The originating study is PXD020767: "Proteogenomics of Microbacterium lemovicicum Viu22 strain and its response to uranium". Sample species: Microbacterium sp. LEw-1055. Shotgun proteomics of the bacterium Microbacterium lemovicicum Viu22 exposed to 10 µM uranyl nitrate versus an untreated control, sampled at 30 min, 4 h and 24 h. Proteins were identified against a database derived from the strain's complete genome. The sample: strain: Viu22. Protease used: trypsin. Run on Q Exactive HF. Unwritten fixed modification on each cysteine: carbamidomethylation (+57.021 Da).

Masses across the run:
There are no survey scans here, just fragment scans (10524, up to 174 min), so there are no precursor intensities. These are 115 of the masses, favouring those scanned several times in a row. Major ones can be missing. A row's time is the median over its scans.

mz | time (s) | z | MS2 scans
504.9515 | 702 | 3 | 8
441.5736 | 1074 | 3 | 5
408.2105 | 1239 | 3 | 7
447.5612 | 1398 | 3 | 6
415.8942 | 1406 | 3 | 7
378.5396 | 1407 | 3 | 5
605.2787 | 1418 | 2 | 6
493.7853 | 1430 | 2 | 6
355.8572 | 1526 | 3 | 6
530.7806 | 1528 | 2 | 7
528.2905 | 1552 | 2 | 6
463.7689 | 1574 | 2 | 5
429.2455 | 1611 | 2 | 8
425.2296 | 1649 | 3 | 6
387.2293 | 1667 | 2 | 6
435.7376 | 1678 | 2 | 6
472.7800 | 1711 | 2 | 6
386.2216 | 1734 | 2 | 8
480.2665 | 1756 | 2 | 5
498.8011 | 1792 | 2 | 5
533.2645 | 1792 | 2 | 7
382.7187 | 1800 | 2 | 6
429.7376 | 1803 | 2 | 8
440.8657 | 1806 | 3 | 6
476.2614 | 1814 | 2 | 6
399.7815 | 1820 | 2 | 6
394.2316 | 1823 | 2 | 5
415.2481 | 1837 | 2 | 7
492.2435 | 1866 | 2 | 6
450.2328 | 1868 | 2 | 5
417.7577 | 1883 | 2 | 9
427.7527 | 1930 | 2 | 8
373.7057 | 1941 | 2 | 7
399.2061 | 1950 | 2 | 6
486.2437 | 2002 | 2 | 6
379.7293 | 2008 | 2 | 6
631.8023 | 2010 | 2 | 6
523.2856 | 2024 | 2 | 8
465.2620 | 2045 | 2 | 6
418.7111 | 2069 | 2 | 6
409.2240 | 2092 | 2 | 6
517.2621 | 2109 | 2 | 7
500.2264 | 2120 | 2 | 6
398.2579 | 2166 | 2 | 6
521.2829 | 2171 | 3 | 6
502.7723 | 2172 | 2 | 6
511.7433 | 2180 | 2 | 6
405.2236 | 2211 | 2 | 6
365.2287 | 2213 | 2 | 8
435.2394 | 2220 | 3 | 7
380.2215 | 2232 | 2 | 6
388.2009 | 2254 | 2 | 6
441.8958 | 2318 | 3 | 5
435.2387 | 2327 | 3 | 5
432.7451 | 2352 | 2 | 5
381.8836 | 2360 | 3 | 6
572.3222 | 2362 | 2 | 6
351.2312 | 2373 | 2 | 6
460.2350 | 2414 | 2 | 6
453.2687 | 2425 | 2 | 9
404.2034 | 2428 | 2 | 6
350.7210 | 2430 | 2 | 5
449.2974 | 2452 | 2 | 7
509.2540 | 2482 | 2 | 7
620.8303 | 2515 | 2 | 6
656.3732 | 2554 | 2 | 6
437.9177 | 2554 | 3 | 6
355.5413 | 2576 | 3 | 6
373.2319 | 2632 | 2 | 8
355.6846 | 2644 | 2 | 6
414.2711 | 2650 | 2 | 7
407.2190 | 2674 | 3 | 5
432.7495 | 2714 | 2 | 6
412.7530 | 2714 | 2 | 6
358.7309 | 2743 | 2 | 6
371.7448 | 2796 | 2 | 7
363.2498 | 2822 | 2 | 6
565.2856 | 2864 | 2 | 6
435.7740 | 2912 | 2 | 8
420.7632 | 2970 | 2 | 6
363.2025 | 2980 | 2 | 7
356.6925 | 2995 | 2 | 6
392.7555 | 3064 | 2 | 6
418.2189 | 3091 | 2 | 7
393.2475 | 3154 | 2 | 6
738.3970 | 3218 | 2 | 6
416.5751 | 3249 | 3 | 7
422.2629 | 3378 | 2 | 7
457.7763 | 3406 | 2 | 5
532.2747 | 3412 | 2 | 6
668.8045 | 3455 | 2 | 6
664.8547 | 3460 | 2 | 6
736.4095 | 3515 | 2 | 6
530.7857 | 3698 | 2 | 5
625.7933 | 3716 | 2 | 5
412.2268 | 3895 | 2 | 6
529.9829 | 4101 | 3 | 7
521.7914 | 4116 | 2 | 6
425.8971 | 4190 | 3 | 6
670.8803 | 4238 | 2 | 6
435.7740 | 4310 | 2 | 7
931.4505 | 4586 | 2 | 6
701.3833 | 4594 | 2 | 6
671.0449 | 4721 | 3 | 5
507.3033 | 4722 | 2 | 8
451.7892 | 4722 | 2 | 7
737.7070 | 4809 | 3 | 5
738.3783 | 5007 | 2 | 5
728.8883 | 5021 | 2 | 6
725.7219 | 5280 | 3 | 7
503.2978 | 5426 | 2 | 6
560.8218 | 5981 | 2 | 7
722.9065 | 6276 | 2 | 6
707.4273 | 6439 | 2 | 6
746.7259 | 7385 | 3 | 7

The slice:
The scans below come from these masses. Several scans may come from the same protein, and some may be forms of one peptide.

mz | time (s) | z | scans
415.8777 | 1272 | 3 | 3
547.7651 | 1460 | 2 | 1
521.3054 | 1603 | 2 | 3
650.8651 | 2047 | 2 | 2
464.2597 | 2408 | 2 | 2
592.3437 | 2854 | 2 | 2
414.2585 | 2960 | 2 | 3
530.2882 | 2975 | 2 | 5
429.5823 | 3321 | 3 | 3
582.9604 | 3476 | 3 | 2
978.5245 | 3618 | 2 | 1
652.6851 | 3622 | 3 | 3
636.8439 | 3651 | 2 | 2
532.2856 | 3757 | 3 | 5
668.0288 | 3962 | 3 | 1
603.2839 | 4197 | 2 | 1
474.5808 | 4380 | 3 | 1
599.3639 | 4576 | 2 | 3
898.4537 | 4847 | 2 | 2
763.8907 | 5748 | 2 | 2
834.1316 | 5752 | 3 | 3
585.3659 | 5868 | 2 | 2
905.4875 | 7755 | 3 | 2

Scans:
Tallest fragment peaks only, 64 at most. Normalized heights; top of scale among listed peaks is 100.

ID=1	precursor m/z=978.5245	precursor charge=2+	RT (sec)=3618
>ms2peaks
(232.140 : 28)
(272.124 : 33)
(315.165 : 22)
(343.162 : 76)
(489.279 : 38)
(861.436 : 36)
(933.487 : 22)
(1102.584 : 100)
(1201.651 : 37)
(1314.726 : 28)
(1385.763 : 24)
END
Peptide: VGDAVEALVLQKEDKEGR
How sure: near certain
Fragment assignments:
232.14 y2
272.12 b3
315.17 a4
343.16 b4
489.28 y4
861.44 y7
1102.58 y9
1201.65 y10
1314.73 y11
1385.76 y12

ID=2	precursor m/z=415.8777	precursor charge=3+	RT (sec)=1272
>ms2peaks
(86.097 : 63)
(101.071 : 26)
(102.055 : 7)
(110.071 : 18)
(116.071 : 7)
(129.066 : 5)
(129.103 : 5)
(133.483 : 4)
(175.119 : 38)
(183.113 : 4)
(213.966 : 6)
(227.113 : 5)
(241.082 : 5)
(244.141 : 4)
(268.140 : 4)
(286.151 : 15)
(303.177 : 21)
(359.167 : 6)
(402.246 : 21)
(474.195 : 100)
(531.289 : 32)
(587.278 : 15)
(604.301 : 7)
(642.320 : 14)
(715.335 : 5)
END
Peptide: SRDDLQEVQR
How sure: near certain
Protein: a variant or close relative of YajQ family cyclic di-GMP-binding protein (NMQ05_14680, A0ACD4B4C5, Microbacterium maritypicum)
Fragment assignments:
86.10 immonium L/I
101.07 immonium Q
102.06 immonium E
175.12 y1
227.11 b2-NH3
244.14 b2
286.15 y2-NH3
303.18 y2
359.17 b3
402.25 y3
474.20 b4
531.29 y4
587.28 b5
642.32 y5-NH3
715.34 b6

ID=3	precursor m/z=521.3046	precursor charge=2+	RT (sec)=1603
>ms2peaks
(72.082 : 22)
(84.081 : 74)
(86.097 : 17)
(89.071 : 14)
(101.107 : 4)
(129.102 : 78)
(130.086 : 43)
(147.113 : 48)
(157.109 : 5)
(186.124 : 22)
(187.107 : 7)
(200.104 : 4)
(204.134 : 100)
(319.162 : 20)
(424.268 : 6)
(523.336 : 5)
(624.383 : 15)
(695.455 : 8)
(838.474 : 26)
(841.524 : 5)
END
Peptide: RPGIVTVDGK
How sure: near certain
Fragment assignments:
72.08 immonium V
84.08 immonium K-NH3
86.10 immonium L/I
101.11 immonium K
129.10 y1-H2O
130.09 y1-NH3
147.11 y1
186.12 y2-H2O
187.11 y2-NH3
204.13 y2
319.16 y3
424.27 b4
523.34 b5
624.38 b6
838.47 b8

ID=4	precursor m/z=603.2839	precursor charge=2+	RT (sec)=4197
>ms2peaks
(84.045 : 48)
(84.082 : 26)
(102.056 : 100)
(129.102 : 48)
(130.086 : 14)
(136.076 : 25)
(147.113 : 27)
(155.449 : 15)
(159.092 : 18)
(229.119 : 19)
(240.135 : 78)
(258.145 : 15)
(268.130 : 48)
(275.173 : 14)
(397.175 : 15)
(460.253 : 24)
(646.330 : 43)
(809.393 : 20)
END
Peptide: (pyro)-QGVEYWNAQK
How sure: near certain
Fragment assignments:
84.05 a1
84.08 immonium K-NH3
102.06 immonium E
129.10 y1-H2O
130.09 y1-NH3
136.08 immonium Y
147.11 y1
159.09 immonium W
229.12 VE internal
240.14 a3
258.15 y2-NH3
268.13 b3
275.17 y2
397.18 b4
460.25 y4
646.33 y5
809.39 y6

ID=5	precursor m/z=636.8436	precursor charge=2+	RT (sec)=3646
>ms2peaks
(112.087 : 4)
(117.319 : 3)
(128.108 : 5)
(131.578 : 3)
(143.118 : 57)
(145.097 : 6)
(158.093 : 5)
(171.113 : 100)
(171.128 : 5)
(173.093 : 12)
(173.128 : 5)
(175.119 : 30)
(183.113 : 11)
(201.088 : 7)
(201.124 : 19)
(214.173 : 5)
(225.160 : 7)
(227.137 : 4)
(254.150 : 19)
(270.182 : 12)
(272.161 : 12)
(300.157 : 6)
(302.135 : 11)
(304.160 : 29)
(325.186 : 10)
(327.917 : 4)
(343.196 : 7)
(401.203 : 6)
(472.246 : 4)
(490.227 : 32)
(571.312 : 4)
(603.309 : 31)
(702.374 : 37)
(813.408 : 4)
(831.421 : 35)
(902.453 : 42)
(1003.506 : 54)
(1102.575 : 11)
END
Peptide: VAVTAEVLGEER
How sure: near certain
Fragment assignments:
112.09 immonium R-NH3
143.12 a2
145.10 TA-CO internal
158.09 y1-NH3
171.11 b2
173.09 TA internal
173.13 VT-CO internal
175.12 y1
183.11 VT-H2O internal
201.09 AE internal
201.12 VT internal
254.15 AVT-H2O internal
270.18 b3
272.16 AVT internal
300.16 AEV internal
302.14 TAE internal
304.16 y2
343.20 AVTA internal
401.20 VTAE internal
490.23 y4
571.31 b6
603.31 y5
702.37 y6
813.41 y7-H2O
831.42 y7
902.45 y8
1003.51 y9
1102.58 y10

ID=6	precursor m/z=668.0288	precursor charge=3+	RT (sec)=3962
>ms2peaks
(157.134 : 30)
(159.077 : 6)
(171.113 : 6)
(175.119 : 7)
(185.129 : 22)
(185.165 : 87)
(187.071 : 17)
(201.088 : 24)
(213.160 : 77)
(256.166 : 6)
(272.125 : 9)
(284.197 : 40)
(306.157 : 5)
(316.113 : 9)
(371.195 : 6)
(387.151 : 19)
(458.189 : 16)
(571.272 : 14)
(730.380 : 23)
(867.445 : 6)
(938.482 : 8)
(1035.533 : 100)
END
Peptide: IVALADAEALPAHGEAVQAR
How sure: very likely
Fragment assignments:
157.13 AL-CO internal
159.08 AD-CO internal
171.11 VA internal
175.12 y1
185.13 AL internal
185.17 a2
187.07 AD internal
201.09 AE internal
213.16 b2
256.17 ALA internal
272.13 AEA internal
284.20 b3
306.16 PAH internal
316.11 DAE internal
371.20 ALAD internal
387.15 ADAE internal
730.38 y7
867.45 y8
938.48 y9
1035.53 y10

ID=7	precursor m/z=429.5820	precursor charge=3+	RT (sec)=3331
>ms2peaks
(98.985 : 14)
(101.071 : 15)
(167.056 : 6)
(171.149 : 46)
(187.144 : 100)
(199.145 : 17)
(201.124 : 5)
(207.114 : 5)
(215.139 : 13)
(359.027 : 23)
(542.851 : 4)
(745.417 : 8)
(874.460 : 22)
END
Peptide: TIVVEVEDRVK
How sure: very likely
Protein: Small ribosomal subunit protein uS17 (rpsQ, A0A147EWD8, Microbacterium testaceum)
Fragment assignments:
171.15 VV-CO internal
187.14 a2
199.15 VV internal
215.14 b2
745.42 y6
874.46 y7

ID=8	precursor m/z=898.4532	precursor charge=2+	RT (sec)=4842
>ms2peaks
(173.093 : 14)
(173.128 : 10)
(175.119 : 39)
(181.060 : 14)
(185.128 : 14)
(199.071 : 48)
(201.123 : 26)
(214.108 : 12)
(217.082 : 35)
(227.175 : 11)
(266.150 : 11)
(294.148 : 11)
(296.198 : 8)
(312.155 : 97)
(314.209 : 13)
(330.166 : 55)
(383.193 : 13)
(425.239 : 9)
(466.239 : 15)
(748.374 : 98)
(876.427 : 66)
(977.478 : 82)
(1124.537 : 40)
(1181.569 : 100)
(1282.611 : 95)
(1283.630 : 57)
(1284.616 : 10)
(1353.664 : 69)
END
Peptide: ESLLATGFTGAPNAYQR
How sure: near certain
Fragment assignments:
173.09 AT internal
173.13 SL-CO internal
175.12 y1
185.13 LA internal
199.07 b2-H2O
201.12 SL internal
217.08 b2
227.18 LL internal
296.20 SLL-H2O internal
312.16 b3-H2O
314.21 SLL internal
330.17 b3
425.24 b4-H2O
466.24 y3
748.37 y6
876.43 y8
977.48 b10
1124.54 y10
1181.57 y11
1282.61 y12
1353.66 y13

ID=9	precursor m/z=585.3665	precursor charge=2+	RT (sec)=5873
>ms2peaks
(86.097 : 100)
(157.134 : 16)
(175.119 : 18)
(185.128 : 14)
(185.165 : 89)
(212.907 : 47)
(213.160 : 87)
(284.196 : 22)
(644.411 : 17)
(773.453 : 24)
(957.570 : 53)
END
Peptide: VLAIELITAAR
How sure: near certain
Fragment assignments:
86.10 immonium L/I
157.13 LA-CO internal
175.12 y1
185.13 LA internal
185.17 a2
213.16 b2
284.20 b3
644.41 y6
773.45 y7
957.57 y9

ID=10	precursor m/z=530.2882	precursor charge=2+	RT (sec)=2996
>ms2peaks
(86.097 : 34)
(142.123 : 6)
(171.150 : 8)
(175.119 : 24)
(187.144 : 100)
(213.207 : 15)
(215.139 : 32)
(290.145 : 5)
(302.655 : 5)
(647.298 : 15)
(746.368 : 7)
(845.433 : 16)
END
Peptide: TIVVEVEDR
How sure: near certain
Protein: Small ribosomal subunit protein uS17 (rpsQ, A0A147EWD8, Microbacterium testaceum)
Fragment assignments:
86.10 immonium L/I
175.12 y1
187.14 a2
215.14 b2
290.15 y2
647.30 y5
746.37 y6
845.43 y7

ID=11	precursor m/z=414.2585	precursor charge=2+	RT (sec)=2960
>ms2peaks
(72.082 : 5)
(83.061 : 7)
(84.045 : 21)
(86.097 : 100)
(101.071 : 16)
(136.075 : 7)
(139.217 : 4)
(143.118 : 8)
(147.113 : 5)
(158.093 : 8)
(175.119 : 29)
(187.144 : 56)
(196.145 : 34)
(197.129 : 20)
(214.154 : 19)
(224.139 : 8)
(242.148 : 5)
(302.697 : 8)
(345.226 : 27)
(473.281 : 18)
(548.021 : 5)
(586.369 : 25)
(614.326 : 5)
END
Peptide: QLLQGIR
How sure: near certain
Protein: Glucose-6-phosphate dehydrogenase (zwf, A0ACD4BAP3, Microbacterium maritypicum)
Fragment assignments:
84.05 immonium Q-NH3
86.10 immonium L/I
101.07 a1
158.09 y1-NH3
175.12 y1
214.15 a2
224.14 b2-H2O
242.15 b2
345.23 y3
473.28 y4
586.37 y5

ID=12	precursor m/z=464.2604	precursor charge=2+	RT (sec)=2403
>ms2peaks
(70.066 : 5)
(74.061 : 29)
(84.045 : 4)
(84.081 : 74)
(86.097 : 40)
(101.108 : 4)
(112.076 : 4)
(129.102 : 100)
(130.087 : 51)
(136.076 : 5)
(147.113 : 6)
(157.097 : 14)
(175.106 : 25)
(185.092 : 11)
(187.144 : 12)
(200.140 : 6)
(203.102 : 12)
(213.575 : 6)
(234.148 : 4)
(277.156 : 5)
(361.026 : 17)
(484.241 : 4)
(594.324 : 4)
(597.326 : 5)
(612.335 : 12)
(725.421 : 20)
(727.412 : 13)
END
Peptide: no peptide assigned

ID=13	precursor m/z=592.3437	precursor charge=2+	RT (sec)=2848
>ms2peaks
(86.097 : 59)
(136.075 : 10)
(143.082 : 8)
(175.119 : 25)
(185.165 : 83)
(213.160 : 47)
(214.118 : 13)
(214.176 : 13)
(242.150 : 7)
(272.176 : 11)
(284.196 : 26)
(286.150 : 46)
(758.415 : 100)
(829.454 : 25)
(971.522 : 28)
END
Peptide: LVAAAPSLASQR
How sure: likely
Alternatives: LVAAAPSIASQR [long shot]
Leucine and isoleucine cannot be told apart here.
Protein: ABC transporter ATP-binding protein (MTE01_21040, A0A4Y3QMI3, Microbacterium testaceum)
Fragment assignments for the leading candidate:
86.10 immonium L/I
143.08 AA internal
175.12 y1
185.17 a2
213.16 b2
214.12 AAA internal
242.15 VAA internal
284.20 b3
286.15 y2-NH3
758.42 y7
829.45 y8
971.52 y10

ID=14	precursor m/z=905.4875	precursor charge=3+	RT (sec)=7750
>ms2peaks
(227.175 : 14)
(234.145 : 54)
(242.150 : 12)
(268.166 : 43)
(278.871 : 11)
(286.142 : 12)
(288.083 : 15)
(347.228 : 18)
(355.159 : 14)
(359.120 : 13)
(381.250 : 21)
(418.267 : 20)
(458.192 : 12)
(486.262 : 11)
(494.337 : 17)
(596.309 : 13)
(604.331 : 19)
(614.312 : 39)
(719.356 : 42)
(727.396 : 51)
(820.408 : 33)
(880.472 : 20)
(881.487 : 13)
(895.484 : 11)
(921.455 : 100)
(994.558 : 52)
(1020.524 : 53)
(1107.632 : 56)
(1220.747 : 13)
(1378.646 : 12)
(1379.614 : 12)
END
Peptide: none found

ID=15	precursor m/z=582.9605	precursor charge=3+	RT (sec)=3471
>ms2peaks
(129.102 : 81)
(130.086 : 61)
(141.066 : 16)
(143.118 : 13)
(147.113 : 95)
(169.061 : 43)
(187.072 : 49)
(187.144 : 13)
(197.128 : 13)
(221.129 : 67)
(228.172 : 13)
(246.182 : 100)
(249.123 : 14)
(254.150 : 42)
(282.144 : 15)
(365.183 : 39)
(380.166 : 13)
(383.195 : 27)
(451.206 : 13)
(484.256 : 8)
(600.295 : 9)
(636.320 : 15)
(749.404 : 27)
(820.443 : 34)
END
Peptide: EGLTFANGHALTSSDVK
How sure: very likely
Fragment assignments:
129.10 y1-H2O
130.09 y1-NH3
147.11 y1
169.06 b2-H2O
187.07 b2
221.13 TF-CO internal
228.17 y2-H2O
246.18 y2
249.12 TF internal
282.14 b3-H2O
380.17 ANGH internal
383.20 b4-H2O
636.32 y6
749.40 y7
820.44 y8

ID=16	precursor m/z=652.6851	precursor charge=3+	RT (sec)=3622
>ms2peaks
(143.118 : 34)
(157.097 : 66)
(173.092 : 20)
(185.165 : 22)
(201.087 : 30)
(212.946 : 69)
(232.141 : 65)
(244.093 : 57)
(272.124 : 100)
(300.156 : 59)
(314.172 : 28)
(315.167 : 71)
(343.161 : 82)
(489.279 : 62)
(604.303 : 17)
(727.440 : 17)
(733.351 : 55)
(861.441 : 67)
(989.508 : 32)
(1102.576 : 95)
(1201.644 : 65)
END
The same neutral mass as scan 1, in a different charge state and at about the same time. The peaks in common include that scan's b3, b4, y2, y4, y7, y9 and y10.
Peptide: VGDAVEALVLQKEDKEGR
How sure: near certain
Fragment assignments:
157.10 b2
173.09 EA-CO internal
201.09 EA internal
232.14 y2
244.09 GDA internal
272.12 b3
300.16 AVE internal
314.17 EAL internal
315.17 a4
343.16 b4
489.28 y4
604.30 y5
733.35 y6
861.44 y7
989.51 y8
1102.58 y9
1201.64 y10

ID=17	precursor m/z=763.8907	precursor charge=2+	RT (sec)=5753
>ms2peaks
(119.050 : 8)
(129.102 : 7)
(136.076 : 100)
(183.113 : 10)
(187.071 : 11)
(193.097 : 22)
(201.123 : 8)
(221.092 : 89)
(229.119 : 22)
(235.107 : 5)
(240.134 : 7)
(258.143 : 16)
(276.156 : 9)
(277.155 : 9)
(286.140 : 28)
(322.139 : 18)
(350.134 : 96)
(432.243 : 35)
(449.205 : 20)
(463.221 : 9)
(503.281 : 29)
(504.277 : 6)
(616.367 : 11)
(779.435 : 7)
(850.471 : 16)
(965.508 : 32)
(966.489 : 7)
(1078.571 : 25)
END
Peptide: YGEVIDAYLAGVEK
How sure: near certain
Fragment assignments:
129.10 y1-H2O
136.08 immonium Y
187.07 GE internal
193.10 a2
201.12 EV-CO internal
221.09 b2
229.12 EV internal
235.11 AY internal
258.14 y2-H2O
276.16 y2
277.16 YL internal
286.14 GEV internal
322.14 a3
350.13 b3
432.24 y4
449.21 b4
463.22 IDAY internal
503.28 y5
616.37 y6
779.44 y7
850.47 y8
965.51 y9
1078.57 y10

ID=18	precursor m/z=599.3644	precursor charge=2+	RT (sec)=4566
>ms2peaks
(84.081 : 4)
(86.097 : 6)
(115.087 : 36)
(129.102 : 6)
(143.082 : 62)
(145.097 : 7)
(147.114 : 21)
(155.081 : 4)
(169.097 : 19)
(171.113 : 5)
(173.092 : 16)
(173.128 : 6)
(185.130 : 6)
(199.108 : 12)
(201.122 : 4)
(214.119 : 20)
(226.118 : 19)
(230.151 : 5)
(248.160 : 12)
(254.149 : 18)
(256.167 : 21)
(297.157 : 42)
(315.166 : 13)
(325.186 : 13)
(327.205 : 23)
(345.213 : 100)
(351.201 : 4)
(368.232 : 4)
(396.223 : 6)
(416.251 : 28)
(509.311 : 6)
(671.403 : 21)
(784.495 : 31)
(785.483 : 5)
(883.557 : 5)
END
Peptide: AAATVLAALAPTK
How sure: near certain
Fragment assignments:
84.08 immonium K-NH3
86.10 immonium L/I
115.09 a2
129.10 y1-H2O
143.08 b2
145.10 AT-CO internal
147.11 y1
155.08 AT-H2O internal
169.10 AP internal
171.11 PT-CO internal
173.09 AT internal
173.13 TV-CO internal
185.13 LA internal
199.11 PT internal
201.12 TV internal
214.12 b3
230.15 y2-H2O
248.16 y2
256.17 LAA internal
297.16 b4-H2O
315.17 b4
327.21 y3-H2O
345.21 y3
396.22 b5-H2O
416.25 y4
509.31 b6-H2O
671.40 y7
784.50 y8
883.56 y9

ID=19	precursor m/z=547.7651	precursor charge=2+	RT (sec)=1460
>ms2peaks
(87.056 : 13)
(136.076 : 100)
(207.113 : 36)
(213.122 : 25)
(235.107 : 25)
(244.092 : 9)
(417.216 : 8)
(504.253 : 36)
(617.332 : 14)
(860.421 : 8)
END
Peptide: YANELSGGQR
How sure: very likely
Fragment assignments:
87.06 immonium N
136.08 immonium Y
207.11 a2
235.11 b2
244.09 NE internal
417.22 y4
504.25 y5
617.33 y6
860.42 y8

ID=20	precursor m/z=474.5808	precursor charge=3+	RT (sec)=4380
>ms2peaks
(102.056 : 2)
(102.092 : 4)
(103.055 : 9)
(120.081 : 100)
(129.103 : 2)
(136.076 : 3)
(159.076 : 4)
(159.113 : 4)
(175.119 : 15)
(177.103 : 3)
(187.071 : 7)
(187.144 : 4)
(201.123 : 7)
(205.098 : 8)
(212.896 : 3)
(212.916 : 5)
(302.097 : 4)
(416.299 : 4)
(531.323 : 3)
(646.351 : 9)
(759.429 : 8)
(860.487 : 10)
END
Peptide: FGEDLTLDDLKR
How sure: near certain
Fragment assignments:
102.06 immonium E
120.08 immonium F
159.08 GE-CO internal
175.12 y1
177.10 a2
187.07 GE internal
205.10 b2
302.10 GED internal
416.30 y3
531.32 y4
646.35 y5
860.49 y7

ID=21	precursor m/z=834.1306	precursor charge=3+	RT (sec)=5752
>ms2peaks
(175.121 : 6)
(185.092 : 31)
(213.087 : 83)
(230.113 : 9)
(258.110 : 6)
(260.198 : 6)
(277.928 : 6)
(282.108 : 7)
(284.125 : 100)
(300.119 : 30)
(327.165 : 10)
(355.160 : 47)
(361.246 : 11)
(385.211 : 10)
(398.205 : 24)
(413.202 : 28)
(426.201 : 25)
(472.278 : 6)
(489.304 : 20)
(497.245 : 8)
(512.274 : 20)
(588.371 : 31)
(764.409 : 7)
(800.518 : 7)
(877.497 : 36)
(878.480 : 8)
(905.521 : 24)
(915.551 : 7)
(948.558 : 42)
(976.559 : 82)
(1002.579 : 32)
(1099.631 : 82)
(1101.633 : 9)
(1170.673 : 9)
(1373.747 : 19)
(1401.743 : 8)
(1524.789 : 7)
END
Peptide: APDGRPGIIVPDAAAPSDLVVQTLK
How sure: near certain
Fragment assignments:
185.09 PS internal
213.09 PD internal
230.11 QT internal
258.11 DAA internal
260.20 y2
282.11 PSD-H2O internal
284.13 b3
300.12 PSD internal
327.17 AAPS internal
355.16 PDAA internal
361.25 y3
413.20 PSDL internal
426.20 PDAAA internal
472.28 y4-NH3
489.30 y4
497.25 b5
512.27 PSDLV internal
588.37 y5
764.41 b8
800.52 y7
877.50 b9
915.55 y8
948.56 a10
976.56 b10
1002.58 y9
1099.63 y10
1170.67 y11
1373.75 a15
1401.74 b15

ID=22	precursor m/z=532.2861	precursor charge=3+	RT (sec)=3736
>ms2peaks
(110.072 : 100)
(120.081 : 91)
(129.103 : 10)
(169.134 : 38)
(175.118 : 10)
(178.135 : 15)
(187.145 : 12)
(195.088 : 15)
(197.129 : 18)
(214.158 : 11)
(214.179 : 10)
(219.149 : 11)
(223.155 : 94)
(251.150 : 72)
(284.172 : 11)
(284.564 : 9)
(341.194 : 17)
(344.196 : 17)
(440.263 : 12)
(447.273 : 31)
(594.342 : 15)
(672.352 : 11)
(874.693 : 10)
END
Peptide: HIPVFVTETMVGHK
How sure: near certain
Protein: Small ribosomal subunit protein uS19 (rpsS, A0A147EWT3, Microbacterium testaceum)
Fragment assignments:
110.07 immonium H
120.08 immonium F
129.10 y1-H2O
169.13 PV-CO internal
195.09 GH internal
197.13 PV internal
223.16 a2
251.15 b2
284.17 y2
341.19 y3
344.20 PVF internal
440.26 y4
447.27 b4
594.34 b5
672.35 y6

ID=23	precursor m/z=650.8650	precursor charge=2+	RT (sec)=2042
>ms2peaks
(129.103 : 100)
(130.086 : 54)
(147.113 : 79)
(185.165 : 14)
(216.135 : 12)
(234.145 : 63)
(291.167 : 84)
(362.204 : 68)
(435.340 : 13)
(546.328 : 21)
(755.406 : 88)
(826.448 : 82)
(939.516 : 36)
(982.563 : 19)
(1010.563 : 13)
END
Peptide: LVRAEADALAGSK
How sure: near certain
Fragment assignments:
129.10 y1-H2O
130.09 y1-NH3
147.11 y1
185.17 a2
216.14 y2-H2O
234.15 y2
291.17 y3
362.20 y4
546.33 y6
755.41 b7
826.45 b8
939.52 b9
1010.56 b10

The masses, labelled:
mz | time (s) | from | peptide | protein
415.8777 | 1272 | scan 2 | SRDDLQEVQR | a variant or close relative of YajQ family cyclic di-GMP-binding protein (A0ACD4B4C5)
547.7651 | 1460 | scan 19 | YANELSGGQR | -
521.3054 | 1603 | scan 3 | RPGIVTVDGK | -
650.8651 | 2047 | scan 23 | LVRAEADALAGSK | -
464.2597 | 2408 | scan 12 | unassigned | -
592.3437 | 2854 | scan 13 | LVAAAPSLASQR (I or L uncertain) | ABC transporter ATP-binding protein (A0A4Y3QMI3)
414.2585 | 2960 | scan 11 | QLLQGIR | zwf
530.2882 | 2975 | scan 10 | TIVVEVEDR | rpsQ
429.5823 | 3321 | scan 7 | TIVVEVEDRVK | rpsQ
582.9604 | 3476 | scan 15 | EGLTFANGHALTSSDVK | -
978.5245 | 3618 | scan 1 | VGDAVEALVLQKEDKEGR | -
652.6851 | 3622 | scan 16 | VGDAVEALVLQKEDKEGR | -
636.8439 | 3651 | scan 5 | VAVTAEVLGEER | -
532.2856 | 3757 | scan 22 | HIPVFVTETMVGHK | rpsS
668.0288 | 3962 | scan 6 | IVALADAEALPAHGEAVQAR | -
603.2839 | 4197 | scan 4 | (pyro)-QGVEYWNAQK | -
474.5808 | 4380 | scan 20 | FGEDLTLDDLKR | -
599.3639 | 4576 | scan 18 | AAATVLAALAPTK | -
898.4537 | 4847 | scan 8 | ESLLATGFTGAPNAYQR | -
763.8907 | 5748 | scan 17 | YGEVIDAYLAGVEK | -
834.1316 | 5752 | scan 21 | APDGRPGIIVPDAAAPSDLVVQTLK | -
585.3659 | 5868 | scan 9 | VLAIELITAAR | -
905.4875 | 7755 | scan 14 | unassigned | -

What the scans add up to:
- Scans 7 and 10: 2 peptides of Small ribosomal subunit protein uS17 (rpsQ, A0A147EWD8, Microbacterium testaceum). These scans cover residues 47-57 of its 110 residues.